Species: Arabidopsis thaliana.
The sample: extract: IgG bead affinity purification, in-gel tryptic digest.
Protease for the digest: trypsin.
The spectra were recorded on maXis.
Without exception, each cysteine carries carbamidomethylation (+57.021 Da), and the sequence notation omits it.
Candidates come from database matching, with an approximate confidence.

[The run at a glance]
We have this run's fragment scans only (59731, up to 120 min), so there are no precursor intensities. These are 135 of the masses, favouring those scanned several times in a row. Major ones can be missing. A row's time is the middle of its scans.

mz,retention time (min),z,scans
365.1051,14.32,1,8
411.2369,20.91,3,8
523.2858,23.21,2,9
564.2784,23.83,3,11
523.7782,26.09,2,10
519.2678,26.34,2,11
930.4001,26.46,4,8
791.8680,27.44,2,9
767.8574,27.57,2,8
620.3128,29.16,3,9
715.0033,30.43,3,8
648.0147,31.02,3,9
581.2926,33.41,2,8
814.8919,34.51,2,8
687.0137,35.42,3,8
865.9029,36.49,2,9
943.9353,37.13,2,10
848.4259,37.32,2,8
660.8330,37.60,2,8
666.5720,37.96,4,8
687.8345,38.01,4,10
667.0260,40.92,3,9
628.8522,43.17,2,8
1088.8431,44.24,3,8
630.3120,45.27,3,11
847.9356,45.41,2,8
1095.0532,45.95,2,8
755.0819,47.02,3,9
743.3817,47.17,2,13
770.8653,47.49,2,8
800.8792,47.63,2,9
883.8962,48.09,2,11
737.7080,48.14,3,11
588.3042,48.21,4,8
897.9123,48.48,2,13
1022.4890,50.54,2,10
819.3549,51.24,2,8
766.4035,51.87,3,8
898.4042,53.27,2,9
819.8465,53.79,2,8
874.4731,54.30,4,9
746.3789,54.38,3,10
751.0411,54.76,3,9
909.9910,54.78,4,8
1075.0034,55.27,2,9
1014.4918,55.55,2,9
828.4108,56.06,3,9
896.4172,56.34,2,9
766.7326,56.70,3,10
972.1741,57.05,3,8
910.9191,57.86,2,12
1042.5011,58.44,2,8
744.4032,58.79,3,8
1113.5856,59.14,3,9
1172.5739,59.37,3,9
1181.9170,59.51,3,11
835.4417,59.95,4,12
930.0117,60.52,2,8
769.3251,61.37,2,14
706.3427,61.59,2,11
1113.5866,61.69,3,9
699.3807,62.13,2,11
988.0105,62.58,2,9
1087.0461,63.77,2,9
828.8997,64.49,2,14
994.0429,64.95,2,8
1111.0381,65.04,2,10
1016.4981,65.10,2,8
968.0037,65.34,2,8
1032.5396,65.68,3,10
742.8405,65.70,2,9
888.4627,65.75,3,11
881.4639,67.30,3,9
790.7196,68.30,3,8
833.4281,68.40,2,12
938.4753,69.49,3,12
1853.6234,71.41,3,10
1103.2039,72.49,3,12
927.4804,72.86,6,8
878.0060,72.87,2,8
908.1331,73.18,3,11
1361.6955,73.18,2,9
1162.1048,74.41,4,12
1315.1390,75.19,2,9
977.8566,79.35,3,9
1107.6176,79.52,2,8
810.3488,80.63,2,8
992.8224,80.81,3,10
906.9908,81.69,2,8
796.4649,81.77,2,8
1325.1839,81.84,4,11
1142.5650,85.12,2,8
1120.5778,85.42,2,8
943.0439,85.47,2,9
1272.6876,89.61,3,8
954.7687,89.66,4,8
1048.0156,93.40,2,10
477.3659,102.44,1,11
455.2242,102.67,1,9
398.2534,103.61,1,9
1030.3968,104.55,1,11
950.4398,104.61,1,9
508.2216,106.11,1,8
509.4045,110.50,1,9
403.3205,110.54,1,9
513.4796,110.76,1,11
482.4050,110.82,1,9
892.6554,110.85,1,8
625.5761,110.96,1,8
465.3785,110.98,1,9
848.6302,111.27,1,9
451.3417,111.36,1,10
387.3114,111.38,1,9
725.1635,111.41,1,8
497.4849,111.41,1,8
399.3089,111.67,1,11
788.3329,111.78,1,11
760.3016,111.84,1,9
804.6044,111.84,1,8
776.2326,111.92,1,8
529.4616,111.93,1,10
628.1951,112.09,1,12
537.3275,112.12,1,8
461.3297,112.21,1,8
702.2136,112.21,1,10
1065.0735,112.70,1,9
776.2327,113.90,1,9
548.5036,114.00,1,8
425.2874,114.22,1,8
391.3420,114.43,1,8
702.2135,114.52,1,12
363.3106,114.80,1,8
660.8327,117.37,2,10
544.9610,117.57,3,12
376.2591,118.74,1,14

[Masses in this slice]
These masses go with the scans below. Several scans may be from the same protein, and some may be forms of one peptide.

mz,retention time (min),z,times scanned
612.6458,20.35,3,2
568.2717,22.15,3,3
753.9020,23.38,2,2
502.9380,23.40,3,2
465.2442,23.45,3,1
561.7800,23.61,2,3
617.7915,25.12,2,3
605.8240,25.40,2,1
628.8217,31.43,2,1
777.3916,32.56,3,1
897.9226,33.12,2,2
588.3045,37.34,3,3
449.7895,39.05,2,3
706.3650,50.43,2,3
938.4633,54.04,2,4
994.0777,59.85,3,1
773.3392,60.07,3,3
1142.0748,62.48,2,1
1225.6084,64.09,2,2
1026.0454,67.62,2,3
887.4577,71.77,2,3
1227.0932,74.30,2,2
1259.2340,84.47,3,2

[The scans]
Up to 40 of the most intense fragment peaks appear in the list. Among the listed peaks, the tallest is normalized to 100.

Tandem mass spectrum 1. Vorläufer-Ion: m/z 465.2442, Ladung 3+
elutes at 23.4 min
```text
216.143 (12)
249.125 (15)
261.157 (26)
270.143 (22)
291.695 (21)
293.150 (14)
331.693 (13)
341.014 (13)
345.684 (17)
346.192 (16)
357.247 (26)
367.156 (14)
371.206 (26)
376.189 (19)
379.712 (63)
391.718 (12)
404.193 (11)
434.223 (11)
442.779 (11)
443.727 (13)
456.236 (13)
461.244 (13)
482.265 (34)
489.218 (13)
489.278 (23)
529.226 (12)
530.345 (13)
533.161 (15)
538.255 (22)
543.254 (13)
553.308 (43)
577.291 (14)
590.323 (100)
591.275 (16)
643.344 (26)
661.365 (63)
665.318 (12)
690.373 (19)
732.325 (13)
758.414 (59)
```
Peak annotations: y2+ at 261.157; b6++ at 345.684; y3+ at 376.189; b4+ at 482.265; b5+ at 553.308; y6+ at 591.275; b6+ at 690.373
Match: RPLDAHLAGSDNK (prob. 0.99)
Protein: Uncharacterized protein (AXX17_At4g38190, A0A178UZ92)

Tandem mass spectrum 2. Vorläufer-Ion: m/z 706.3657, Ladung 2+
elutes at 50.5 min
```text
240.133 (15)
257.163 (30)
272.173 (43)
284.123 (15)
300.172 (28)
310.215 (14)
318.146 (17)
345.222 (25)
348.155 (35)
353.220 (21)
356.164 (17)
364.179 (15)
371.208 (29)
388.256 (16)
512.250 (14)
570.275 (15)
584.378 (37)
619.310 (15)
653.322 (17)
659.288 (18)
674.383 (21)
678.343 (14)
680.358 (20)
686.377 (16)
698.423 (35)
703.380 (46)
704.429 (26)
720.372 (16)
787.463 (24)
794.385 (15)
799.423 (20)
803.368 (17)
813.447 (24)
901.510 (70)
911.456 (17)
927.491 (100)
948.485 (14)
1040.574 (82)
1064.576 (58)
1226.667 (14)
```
Peak annotations: y3+ at 345.222; b3+ at 348.155; y6+ at 674.383; y7+ at 787.463; y8+ at 901.510; y9+ at 1064.576
Match: SPYYNIDLTGIR (prob. 0.90)
Protein: Peptidase A1 domain-containing protein (AXX17_At3g44230, A0A178VHM7)
Likely also present: ALWLNDNPVLQK, 2+, precursor 705.89. Ions: b3+ at 371.208; y3+ at 388.256; y5+ at 584.378; y6+ at 698.423; y7+ at 813.447; y8+ at 927.491; y9+ at 1040.574

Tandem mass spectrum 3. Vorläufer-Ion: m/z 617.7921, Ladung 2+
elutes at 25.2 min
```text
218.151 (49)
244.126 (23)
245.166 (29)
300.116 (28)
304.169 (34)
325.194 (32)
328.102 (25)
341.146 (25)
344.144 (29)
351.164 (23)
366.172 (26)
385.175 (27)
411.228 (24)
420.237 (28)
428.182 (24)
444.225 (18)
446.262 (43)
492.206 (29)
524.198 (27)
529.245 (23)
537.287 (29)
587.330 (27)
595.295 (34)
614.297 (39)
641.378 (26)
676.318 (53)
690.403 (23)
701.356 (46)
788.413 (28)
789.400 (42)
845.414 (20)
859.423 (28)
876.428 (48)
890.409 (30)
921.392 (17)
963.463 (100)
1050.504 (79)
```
Peak annotations: y2+ at 218.151; a3+ at 244.126; b4-H2O+ at 341.146; LDD internal at 344.144; b5-H2O+ at 428.182; y4+ at 446.262; y6+ at 676.318; y7+ at 789.400; y8+ at 876.428; y9+ at 963.463; y10+ at 1050.504
Match: SPSSSLDDVEAK (prob. 0.99)
Protein: Uncharacterized protein (AXX17_At4g38190, A0A178UZ92)

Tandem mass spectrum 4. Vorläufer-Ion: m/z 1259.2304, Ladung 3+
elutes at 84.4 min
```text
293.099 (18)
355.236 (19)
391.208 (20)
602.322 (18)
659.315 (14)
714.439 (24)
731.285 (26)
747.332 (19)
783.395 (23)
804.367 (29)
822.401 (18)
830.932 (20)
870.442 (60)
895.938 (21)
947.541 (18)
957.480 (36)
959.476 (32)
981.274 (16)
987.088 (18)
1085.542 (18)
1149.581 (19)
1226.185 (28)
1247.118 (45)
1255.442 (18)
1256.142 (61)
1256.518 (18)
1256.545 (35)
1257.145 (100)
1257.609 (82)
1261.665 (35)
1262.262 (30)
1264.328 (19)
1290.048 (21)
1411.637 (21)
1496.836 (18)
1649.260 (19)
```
Peak annotations: y6+ at 602.322; b7+ at 804.367; y10+ at 870.442; y11+ at 957.480; y12+ at 1085.542
Match: DFIGWANPEAADDSMWEDADDILLQSPGGGSATPAR (prob. 0.60)
Protein: Uncharacterized protein (AXX17_At4g38190, A0A178UZ92), if the peptide is right

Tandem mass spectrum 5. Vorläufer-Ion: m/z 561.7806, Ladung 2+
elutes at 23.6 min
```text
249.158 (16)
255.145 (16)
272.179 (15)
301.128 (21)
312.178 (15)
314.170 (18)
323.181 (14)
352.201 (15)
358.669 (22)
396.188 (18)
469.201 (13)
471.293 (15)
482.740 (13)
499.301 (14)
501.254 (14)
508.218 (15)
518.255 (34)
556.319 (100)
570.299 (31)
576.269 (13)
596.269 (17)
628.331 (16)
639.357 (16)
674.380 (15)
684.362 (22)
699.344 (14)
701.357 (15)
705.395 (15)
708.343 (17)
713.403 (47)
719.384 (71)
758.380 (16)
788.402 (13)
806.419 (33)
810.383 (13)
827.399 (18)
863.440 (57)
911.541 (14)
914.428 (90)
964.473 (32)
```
Peak annotations: y2-NH3+ at 255.145; y10++ at 482.740; y5+ at 499.301; y6+ at 556.319; y7+ at 719.384; y8-H2O+ at 788.402; y8+ at 806.419; y9+ at 863.440; y10+ at 964.473
Match: GTTGSYGGGLPR (prob. 0.99)
Protein: Replication protein A 70 kDa DNA-binding subunit E (RPA1E, F4JSG3)

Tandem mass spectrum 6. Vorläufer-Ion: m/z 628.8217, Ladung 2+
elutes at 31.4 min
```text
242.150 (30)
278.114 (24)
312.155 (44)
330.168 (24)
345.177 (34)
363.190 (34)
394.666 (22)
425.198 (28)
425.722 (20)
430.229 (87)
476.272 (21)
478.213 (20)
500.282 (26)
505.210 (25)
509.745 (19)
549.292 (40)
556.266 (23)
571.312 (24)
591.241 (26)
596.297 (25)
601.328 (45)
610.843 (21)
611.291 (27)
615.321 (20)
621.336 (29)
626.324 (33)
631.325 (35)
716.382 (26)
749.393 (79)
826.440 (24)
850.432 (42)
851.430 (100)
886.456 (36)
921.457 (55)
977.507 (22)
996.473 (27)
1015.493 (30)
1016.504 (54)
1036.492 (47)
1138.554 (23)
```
Peak annotations: b2+ at 242.150; b6-H2O++ at 345.177; y5+ at 621.336; y6+ at 749.393; y7+ at 886.456; y8+ at 1015.493
Match: IQEHQADFLR (prob. 0.70)
Protein: Ubiquitin receptor RAD23 (AXX17_At5g35790, A0A178UR87), if the peptide is right

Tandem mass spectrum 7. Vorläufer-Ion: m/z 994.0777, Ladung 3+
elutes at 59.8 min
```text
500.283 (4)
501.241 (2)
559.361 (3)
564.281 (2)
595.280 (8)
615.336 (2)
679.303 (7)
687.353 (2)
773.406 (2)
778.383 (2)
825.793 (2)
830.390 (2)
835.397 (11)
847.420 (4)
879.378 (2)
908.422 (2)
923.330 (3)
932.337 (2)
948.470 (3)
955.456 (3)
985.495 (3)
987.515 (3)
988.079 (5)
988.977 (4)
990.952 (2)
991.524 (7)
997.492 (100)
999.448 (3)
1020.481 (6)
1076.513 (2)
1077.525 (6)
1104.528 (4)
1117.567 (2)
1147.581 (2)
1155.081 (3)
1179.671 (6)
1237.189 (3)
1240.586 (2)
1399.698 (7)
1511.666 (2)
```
Peak annotations: y4+ at 559.361; b17-H2O++ at 923.330; b17++ at 932.337; parent-H2O+++ at 988.079; y8+ at 1117.567
Match: TNKGDEDDEDDDENGDVENEWWILK (prob. 0.60)
Protein: Uncharacterized protein (AXX17_At4g38190, A0A178UZ92), if the peptide is right

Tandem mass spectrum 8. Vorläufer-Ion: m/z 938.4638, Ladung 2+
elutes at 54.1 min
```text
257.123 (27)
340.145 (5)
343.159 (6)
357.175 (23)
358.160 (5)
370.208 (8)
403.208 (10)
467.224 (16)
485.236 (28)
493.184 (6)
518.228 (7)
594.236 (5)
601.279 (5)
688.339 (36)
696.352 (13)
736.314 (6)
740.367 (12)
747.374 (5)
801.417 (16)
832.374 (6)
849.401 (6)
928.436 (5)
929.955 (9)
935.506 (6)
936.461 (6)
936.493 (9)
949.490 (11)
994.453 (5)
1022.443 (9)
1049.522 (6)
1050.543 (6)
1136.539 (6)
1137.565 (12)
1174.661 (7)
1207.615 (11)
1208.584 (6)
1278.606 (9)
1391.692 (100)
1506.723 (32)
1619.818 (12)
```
Peak annotations: b3+ at 257.123; QLD internal at 357.175; b4+ at 370.208; y3+ at 403.208; b5-H2O+ at 467.224; b5+ at 485.236; y4+ at 518.228; y6+ at 688.339; y13++ at 696.352; b8+ at 740.367; y7+ at 801.417; b10+ at 928.436; parent-NH3++ at 929.955; y9+ at 1049.522; y11+ at 1207.615; y13+ at 1391.692; y14+ at 1506.723; y15+ at 1619.818
Match: GAQLDPSASTFLGLDNNR (prob. 0.99)
Protein: Uncharacterized protein (AXX17_At4g38190, A0A178UZ92)

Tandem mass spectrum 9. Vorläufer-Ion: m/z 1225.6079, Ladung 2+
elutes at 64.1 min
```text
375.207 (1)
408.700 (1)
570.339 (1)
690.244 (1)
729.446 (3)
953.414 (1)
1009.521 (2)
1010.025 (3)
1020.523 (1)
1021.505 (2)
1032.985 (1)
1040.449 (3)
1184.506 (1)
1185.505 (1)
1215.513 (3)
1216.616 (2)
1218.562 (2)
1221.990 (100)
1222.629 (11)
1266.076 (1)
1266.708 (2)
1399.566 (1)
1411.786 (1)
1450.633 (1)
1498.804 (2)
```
Peak annotations: y3+ at 375.207; b8+ at 953.414; y20-H2O++ at 1020.523; b9+ at 1040.449; b11+ at 1184.506; b11+ 13C at 1185.505; parent-H2O++ at 1216.616; y12+ at 1266.708
Match: FMNDNFAISGSPEAPLVIATPMK (prob. 0.60)
Protein: Uncharacterized protein (AXX17_At4g38190, A0A178UZ92), if the peptide is right

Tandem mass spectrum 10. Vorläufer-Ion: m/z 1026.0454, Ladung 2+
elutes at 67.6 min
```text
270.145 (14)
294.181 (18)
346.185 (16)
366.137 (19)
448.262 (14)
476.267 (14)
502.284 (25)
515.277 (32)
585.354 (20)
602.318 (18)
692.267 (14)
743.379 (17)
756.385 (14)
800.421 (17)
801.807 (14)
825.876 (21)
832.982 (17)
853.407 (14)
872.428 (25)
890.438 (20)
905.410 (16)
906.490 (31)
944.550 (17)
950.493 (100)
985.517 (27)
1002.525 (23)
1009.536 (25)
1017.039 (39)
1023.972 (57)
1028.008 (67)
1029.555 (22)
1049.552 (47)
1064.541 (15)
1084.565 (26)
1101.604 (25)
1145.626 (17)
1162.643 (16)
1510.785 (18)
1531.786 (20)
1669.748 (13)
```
Peak annotations: y2+ at 294.181; y9+ at 950.493; b10+ at 1002.525; parent-H2O++ at 1017.039; y10+ at 1049.552; b11-NH3+ at 1084.565; y11-NH3+ at 1145.626; y11+ at 1162.643; y14+ at 1510.785
Match: ALGALDNSFLVGDSGIQVFK (prob. 0.85)
Protein: Uncharacterized protein (AXX17_At4g38190, A0A178UZ92)

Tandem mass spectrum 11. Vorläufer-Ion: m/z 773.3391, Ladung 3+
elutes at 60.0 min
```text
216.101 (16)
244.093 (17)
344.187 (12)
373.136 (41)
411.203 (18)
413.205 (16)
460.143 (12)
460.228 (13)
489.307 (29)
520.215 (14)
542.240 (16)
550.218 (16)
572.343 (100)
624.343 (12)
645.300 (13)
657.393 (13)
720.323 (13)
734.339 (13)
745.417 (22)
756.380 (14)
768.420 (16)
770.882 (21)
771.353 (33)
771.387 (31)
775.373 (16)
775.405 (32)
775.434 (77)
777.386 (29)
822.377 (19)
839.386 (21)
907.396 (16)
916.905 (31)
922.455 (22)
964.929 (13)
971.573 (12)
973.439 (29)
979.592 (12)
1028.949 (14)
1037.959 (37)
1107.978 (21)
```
Peak annotations: a2+ at 216.101; b2+ at 244.093; b3+ at 373.136; y15++ at 916.905; y16-NH3++ at 964.929; y16++ at 973.439; b17++ at 1028.949; y17++ at 1037.959
Match: NEELAANYLLDHMHEFEDQ (prob. 0.60)
Protein: Ubiquitin receptor RAD23 (AXX17_At5g35790, A0A178UR87), if the peptide is right

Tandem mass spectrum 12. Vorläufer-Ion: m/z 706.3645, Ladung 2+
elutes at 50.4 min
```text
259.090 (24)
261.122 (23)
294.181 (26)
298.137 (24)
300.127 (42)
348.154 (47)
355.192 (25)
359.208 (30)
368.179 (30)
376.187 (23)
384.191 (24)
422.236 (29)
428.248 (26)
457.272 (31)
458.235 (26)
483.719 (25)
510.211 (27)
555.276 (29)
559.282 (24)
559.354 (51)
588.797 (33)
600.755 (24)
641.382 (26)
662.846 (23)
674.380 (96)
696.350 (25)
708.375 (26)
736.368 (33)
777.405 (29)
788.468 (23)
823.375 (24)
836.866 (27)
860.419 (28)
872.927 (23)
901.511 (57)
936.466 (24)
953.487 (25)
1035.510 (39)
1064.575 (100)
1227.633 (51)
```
Same precursor as scan 2 and at about the same time. Shared peaks include scan 2's b3+, y6+, y8+ and y9+.
Peak annotations: b3+ at 348.154; y5+ at 559.354; y11++ at 662.846; y6+ at 674.380; y8+ at 901.511; y9+ at 1064.575; y10+ at 1227.633
Match: SPYYNIDLTGIR (prob. 0.99)
Protein: Peptidase A1 domain-containing protein (AXX17_At3g44230, A0A178VHM7)

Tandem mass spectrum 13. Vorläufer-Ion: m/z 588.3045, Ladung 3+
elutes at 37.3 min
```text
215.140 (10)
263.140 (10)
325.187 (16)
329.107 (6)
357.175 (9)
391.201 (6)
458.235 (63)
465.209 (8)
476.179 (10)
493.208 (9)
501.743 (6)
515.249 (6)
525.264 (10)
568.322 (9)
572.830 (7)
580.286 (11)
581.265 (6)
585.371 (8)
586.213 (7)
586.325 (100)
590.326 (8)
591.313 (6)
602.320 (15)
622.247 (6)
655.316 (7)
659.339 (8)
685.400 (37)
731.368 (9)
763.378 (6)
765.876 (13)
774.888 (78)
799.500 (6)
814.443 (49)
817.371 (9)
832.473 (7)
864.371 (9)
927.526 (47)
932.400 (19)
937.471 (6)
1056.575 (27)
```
Peak annotations: b2+ at 215.140; y4+ at 458.235; y5-H2O+ at 568.322; y5+ at 586.325; y10++ at 602.320; y11++ at 659.339; y6+ at 685.400; y13++ at 731.368; y14-H2O++ at 765.876; y14++ at 774.888; y7+ at 814.443; y8+ at 927.526; y9+ at 1056.575
Match: TLSGSNFEIEVKPADR (prob. 0.99)
Protein: Ubiquitin receptor RAD23 (AXX17_At5g35790, A0A178UR87)

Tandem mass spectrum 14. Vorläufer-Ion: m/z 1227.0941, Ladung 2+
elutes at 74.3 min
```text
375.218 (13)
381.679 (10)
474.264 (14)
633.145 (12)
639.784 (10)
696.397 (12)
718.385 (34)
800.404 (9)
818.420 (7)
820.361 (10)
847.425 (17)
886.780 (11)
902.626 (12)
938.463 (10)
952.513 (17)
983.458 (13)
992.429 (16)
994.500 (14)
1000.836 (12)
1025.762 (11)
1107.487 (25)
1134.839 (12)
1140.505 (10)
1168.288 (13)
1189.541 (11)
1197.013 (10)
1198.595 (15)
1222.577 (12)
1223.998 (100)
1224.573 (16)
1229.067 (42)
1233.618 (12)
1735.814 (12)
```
Peak annotations: y4+ at 474.264; y6+ at 718.385; y7+ at 847.425; y8+ at 994.500; b16+ at 1735.814
Match: NINSSVEDSELSALFEPFGEIR (prob. 0.60)
Protein: Protein MEI2-like 2 (ML2, Q9SJG8), if the peptide is right

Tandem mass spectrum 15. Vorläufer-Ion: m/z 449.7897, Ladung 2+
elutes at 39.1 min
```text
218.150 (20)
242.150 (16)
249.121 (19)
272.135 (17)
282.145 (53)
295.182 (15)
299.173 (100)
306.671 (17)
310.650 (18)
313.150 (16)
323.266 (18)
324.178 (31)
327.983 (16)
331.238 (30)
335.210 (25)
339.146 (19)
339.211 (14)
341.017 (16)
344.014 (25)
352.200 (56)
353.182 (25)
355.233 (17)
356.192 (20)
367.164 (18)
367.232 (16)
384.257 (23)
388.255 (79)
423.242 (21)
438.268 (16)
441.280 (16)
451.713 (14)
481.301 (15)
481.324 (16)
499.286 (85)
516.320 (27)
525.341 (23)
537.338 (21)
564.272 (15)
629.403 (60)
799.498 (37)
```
Peak annotations: y2+ at 218.150; GLA internal at 242.150; LQG internal at 299.173; y3+ at 331.238; LLQ internal at 355.233; y4+ at 388.255; parent-NH3++ at 441.280; y5-NH3+ at 499.286; y5+ at 516.320; y6+ at 629.403; y8+ at 799.498
Match: VGLLQGLAK (prob. 0.99)
Protein: Uncharacterized protein (AN1_LOCUS118, A0A654E5Q7)

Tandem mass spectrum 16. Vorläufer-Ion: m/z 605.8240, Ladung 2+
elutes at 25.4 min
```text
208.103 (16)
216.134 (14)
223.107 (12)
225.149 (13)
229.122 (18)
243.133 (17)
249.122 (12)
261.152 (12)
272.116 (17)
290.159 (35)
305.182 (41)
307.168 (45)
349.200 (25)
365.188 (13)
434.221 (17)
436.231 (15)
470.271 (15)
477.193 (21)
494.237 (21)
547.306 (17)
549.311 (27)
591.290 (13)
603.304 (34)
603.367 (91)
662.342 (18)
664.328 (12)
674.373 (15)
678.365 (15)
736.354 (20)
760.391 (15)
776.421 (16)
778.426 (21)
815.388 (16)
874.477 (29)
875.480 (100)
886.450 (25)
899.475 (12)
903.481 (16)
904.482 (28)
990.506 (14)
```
Peak annotations: b3-H2O+ at 290.159; y3+ at 305.182; y4+ at 434.221; b4+ at 436.231; HQLD internal at 494.237; y5+ at 547.306; b5+ at 549.311; y6+ at 662.342; b6+ at 664.328; b7-NH3+ at 760.391; y8-NH3+ at 886.450; y8+ at 903.481; b9-NH3+ at 990.506
Match: GIHQLDIETGK (prob. 0.99)
Protein: Uncharacterized protein (AXX17_At4g38190, A0A178UZ92)

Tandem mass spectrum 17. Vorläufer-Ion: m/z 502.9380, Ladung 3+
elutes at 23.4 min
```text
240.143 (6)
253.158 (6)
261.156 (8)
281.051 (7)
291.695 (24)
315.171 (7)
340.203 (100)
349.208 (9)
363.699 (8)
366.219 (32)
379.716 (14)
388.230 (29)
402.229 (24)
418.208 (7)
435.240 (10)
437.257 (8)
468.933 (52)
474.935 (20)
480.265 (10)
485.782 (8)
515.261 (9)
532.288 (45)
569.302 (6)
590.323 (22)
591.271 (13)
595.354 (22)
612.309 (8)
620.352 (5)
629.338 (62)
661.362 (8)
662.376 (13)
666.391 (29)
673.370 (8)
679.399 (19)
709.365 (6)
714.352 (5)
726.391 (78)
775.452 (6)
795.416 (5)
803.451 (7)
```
Compared with scan 1, this peptide measures about 113.08 Da heavier. Shared peaks include scan 1's y2+ and y6+. Shifted by that mass, divided by the ion's charge: scan 1's b4+ to 595.354 (b5+ here), b5+ to 666.391 (b6+ here), b6+ to 803.451 (b7+ here), b6++ to 402.229 (b7++ here).
Peak annotations: y2+ at 261.156; b7++ at 402.229; y6+ at 591.271; b5+ at 595.354; b6+ at 666.391; a7+ at 775.452; b7+ at 803.451
Match: LRPLDAHLAGSDNK (prob. 0.90)
Protein: Uncharacterized protein (AXX17_At4g38190, A0A178UZ92)

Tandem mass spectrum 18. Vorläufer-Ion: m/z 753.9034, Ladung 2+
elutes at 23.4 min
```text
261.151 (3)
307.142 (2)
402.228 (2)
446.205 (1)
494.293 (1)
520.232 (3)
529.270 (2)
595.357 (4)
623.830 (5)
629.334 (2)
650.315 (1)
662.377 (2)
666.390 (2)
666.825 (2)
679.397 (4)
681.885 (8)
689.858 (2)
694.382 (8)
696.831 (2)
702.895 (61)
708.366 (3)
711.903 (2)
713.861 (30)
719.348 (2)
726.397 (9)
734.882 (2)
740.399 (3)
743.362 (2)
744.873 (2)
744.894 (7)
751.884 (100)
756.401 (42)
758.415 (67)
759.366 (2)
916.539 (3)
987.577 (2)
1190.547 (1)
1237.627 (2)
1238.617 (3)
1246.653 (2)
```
The same neutral mass as scan 17, at another charge and at about the same time. The peaks in common include that scan's b5+, b6+, b7++ and y2+.
Peak annotations: y2+ at 261.151; b7++ at 402.228; b9++ at 494.293; y5+ at 520.232; b5+ at 595.357; b12++ at 623.830; b6+ at 666.390; parent-H2O++ at 744.894; b8+ at 916.539; b9+ at 987.577; y12+ at 1237.627; b12+ at 1246.653
Match: LRPLDAHLAGSDNK (prob. 0.90)
Protein: Uncharacterized protein (AXX17_At4g38190, A0A178UZ92)

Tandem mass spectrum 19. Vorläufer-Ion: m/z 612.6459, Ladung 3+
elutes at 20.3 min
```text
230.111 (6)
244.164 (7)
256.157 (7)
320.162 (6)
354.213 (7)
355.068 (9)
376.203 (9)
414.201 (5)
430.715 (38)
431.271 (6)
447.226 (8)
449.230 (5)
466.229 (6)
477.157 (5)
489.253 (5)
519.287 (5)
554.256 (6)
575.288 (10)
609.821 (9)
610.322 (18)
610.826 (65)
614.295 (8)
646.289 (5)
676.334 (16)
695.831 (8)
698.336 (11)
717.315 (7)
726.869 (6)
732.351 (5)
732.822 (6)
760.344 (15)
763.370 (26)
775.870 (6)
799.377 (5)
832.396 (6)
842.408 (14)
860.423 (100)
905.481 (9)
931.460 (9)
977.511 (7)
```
Peak annotations: PSTQ internal at 414.201; y8++ at 430.715; y4+ at 447.226; y9++ at 466.229; y5+ at 575.288; y6+ at 676.334; y7+ at 763.370; y8-H2O+ at 842.408; y8+ at 860.423; b8+ at 905.481; y9+ at 931.460
Match: LKYPSTQSAPSTQNSAR (prob. 0.90)
Protein: Uncharacterized protein (AXX17_At4g38190, A0A178UZ92)

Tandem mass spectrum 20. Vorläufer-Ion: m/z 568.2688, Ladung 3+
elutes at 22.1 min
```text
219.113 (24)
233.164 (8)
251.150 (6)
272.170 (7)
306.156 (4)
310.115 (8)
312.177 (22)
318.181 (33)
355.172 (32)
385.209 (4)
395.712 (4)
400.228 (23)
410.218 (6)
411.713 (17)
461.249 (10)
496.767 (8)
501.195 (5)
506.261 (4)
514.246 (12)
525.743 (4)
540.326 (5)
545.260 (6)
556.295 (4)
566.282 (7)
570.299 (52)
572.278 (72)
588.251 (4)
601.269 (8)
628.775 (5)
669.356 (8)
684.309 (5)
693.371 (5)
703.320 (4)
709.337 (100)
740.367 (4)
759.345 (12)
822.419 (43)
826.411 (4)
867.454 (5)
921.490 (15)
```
Peak annotations: a2+ at 233.164; y2+ at 312.177; y4+ at 514.246; y10++ at 525.743; y5+ at 601.269; y12-H2O++ at 628.775; y6-H2O+ at 684.309; b7+ at 740.367; y7+ at 759.345
Match: FIAPHSSGFGTSSDHR (prob. 0.90)
Protein: Protein MEI2-like 2 (ML2, Q9SJG8)

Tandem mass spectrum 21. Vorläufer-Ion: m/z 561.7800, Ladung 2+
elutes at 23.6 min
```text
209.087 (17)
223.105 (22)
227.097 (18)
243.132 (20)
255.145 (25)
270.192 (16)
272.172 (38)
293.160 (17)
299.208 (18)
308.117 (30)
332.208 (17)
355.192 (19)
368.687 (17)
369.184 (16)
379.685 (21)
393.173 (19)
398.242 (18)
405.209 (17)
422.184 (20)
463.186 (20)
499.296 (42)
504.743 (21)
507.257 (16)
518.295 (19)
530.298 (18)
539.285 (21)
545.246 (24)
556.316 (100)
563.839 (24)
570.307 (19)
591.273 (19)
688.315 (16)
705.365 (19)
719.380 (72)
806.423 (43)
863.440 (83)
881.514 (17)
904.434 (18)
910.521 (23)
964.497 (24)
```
Same precursor as scan 5 and at about the same time. Shared peaks include scan 5's y5+, y6+, y7+, y8+ and y9+.
Peak annotations: y2-NH3+ at 255.145; y2+ at 272.172; y5+ at 499.296; y6-NH3+ at 539.285; y6+ at 556.316; y7+ at 719.380; y8+ at 806.423; y9+ at 863.440; y10+ at 964.497
Match: GTTGSYGGGLPR (prob. 0.99)
Protein: Replication protein A 70 kDa DNA-binding subunit E (RPA1E, F4JSG3)

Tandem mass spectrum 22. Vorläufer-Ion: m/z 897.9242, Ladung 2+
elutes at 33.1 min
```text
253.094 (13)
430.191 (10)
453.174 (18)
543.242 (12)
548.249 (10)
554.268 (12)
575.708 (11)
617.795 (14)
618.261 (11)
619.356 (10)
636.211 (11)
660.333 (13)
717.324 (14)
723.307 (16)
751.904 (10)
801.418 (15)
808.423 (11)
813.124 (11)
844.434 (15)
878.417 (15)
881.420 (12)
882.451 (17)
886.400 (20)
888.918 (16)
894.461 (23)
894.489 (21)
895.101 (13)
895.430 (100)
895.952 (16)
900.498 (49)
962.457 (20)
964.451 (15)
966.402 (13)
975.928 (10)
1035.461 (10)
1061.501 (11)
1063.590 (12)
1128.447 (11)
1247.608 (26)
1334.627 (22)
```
Peak annotations: b5+ at 548.249; parent-H2O++ at 888.918; y8+ at 962.457; y10+ at 1247.608; y11+ at 1334.627
Match: NAQFSWVTEDGKQER (prob. 0.90)
Protein: Uncharacterized protein (AXX17_At4g38190, A0A178UZ92)

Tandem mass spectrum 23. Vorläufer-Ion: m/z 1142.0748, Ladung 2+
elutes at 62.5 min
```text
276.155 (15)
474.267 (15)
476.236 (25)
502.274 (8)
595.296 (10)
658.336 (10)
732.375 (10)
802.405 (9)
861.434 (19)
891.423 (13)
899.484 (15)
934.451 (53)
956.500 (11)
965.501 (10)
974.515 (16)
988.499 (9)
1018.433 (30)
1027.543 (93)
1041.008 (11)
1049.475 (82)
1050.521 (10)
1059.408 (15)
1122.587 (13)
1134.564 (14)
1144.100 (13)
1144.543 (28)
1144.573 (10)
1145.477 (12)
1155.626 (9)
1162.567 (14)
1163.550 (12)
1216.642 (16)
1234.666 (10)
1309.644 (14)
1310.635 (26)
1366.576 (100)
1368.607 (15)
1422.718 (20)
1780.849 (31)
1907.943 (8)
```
Peak annotations: y2+ at 276.155; y4+ at 476.236; b9+ at 861.434; y16++ at 891.423; y8+ at 934.451; b10-H2O+ at 956.500; b10+ at 974.515; y9+ at 1049.475; y10-H2O+ at 1144.543; y10+ at 1162.567; b12-H2O+ at 1216.642; b12+ at 1234.666; y11+ at 1309.644; y12+ at 1422.718
Match: TVSTIGSSQLFIDPDFVEAEK (prob. 0.90)
Protein: Replication protein A 70 kDa DNA-binding subunit E (RPA1E, F4JSG3)

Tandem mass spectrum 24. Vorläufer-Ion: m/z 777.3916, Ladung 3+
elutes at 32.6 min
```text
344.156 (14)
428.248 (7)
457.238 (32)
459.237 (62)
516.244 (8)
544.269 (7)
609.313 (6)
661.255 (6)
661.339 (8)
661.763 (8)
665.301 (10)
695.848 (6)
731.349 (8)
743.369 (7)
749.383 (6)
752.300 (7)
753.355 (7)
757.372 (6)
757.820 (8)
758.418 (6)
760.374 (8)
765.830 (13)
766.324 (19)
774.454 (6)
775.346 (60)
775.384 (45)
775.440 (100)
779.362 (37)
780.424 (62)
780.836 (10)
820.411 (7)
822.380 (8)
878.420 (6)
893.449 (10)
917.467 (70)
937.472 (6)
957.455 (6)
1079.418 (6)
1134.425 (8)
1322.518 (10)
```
Peak annotations: b4+ at 344.156; b5+ at 457.238; y9++ at 459.237; b6+ at 544.269; y7+ at 749.383; y8+ at 820.411; y9+ at 917.467; y20++ at 937.472
Match: SNAAISPQVGGTGSSVPASTTPSTR (prob. 0.90)
Protein: Replication protein A 70 kDa DNA-binding subunit E (RPA1E, F4JSG3)

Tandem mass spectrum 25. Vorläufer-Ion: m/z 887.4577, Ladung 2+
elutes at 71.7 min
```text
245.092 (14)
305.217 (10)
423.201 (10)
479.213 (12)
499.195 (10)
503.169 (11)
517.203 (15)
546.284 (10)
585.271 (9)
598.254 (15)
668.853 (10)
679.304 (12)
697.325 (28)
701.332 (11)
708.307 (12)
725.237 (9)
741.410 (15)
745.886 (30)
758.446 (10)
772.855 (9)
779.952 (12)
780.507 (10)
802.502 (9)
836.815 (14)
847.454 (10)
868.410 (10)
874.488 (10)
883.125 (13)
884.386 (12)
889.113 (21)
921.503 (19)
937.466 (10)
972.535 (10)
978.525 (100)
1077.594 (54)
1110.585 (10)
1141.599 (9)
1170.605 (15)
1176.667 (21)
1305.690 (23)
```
Peak annotations: SYEV internal at 479.213; y4+ at 546.284; b5+ at 598.254; b6-H2O+ at 679.304; b6+ at 697.325; y6-NH3+ at 741.410; y6+ at 758.446; y7+ at 921.503; y8+ at 978.525; y9+ at 1077.594; y10+ at 1176.667; y11+ at 1305.690
Match: FASYEVVGYLVEELR (prob. 0.99)
Protein: Magnesium-chelatase subunit ChlH, chloroplastic (CHLH, Q9FNB0)

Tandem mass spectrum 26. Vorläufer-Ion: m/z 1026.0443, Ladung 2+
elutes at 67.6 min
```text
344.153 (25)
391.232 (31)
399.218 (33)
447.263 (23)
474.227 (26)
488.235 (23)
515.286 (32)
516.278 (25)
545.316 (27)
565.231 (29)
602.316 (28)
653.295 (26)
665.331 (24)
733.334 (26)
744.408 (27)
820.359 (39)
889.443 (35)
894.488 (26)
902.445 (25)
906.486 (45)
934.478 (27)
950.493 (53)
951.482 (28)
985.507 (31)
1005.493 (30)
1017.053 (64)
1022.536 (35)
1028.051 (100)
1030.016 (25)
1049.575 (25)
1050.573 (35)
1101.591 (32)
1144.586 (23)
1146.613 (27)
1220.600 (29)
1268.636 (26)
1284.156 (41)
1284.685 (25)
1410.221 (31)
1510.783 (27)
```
The same precursor as scan 10 and at about the same time. Shared peaks include scan 10's y9+, y10+ and y14+.
Peak annotations: SFLV internal at 447.263; y10-H2O++ at 516.278; b9+ at 889.443; y9+ at 950.493; b10-NH3+ at 985.507; parent-H2O++ at 1017.053; y10+ at 1049.575; b11+ at 1101.591; y14+ at 1510.783
Match: ALGALDNSFLVGDSGIQVFK (prob. 0.60)
Protein: Uncharacterized protein (AXX17_At4g38190, A0A178UZ92), if the peptide is right

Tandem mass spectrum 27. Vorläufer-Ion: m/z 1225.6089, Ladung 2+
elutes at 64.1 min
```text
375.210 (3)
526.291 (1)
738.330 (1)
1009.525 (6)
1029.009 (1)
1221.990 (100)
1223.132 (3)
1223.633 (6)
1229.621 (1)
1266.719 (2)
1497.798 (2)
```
Peak annotations: y3+ at 375.210; y12+ at 1266.719; y15+ at 1497.798
Match: FMNDNFAISGSPEAPLVIATPMK (prob. 0.60)
Protein: Uncharacterized protein (AXX17_At4g38190, A0A178UZ92), if the peptide is right

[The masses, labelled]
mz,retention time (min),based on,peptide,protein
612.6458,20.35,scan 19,LKYPSTQSAPSTQNSAR,Uncharacterized protein (A0A178UZ92)
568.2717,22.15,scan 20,FIAPHSSGFGTSSDHR,ML2
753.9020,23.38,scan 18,LRPLDAHLAGSDNK,Uncharacterized protein (A0A178UZ92)
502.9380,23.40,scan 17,LRPLDAHLAGSDNK,Uncharacterized protein (A0A178UZ92)
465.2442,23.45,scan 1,RPLDAHLAGSDNK,Uncharacterized protein (A0A178UZ92)
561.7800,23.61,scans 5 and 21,GTTGSYGGGLPR,RPA1E
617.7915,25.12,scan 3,SPSSSLDDVEAK,Uncharacterized protein (A0A178UZ92)
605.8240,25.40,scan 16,GIHQLDIETGK,Uncharacterized protein (A0A178UZ92)
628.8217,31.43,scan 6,IQEHQADFLR (uncertain),"Ubiquitin receptor RAD23 (A0A178UR87), if the peptide is right"
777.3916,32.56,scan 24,SNAAISPQVGGTGSSVPASTTPSTR,RPA1E
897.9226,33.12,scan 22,NAQFSWVTEDGKQER,Uncharacterized protein (A0A178UZ92)
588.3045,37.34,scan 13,TLSGSNFEIEVKPADR,Ubiquitin receptor RAD23 (A0A178UR87)
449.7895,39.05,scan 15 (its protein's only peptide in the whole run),VGLLQGLAK,Uncharacterized protein (A0A654E5Q7) (rests on one peptide)
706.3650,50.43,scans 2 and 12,SPYYNIDLTGIR,Peptidase A1 domain-containing protein (A0A178VHM7)
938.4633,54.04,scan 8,GAQLDPSASTFLGLDNNR,Uncharacterized protein (A0A178UZ92)
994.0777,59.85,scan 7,TNKGDEDDEDDDENGDVENEWWILK (uncertain),"Uncharacterized protein (A0A178UZ92), if the peptide is right"
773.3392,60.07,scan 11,NEELAANYLLDHMHEFEDQ (uncertain),"Ubiquitin receptor RAD23 (A0A178UR87), if the peptide is right"
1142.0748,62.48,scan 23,TVSTIGSSQLFIDPDFVEAEK,RPA1E
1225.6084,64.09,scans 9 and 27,FMNDNFAISGSPEAPLVIATPMK (uncertain),"Uncharacterized protein (A0A178UZ92), if the peptide is right"
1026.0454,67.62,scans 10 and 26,ALGALDNSFLVGDSGIQVFK,Uncharacterized protein (A0A178UZ92)
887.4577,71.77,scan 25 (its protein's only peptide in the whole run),FASYEVVGYLVEELR,CHLH (rests on one peptide)
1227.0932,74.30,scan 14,NINSSVEDSELSALFEPFGEIR (uncertain),"ML2, if the peptide is right"
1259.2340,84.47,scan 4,DFIGWANPEAADDSMWEDADDILLQSPGGGSATPAR (uncertain),"Uncharacterized protein (A0A178UZ92), if the peptide is right"

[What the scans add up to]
- Scans 1, 3, 8, 10, 16, 17, 18, 19 and 22: 8 peptides of Uncharacterized protein (AXX17_At4g38190, A0A178UZ92). These scans cover residues 58-69, 75-91, 273-292, 345-355, 380-397, 531-544 and 547-561 of its 645 residues. Scans 4, 7, 9, 26 and 27 may belong here too.
- Scans 5, 21, 23 and 24: 3 peptides of Replication protein A 70 kDa DNA-binding subunit E (RPA1E, F4JSG3). These scans cover residues 154-178, 443-463 and 767-778 of its 784 residues.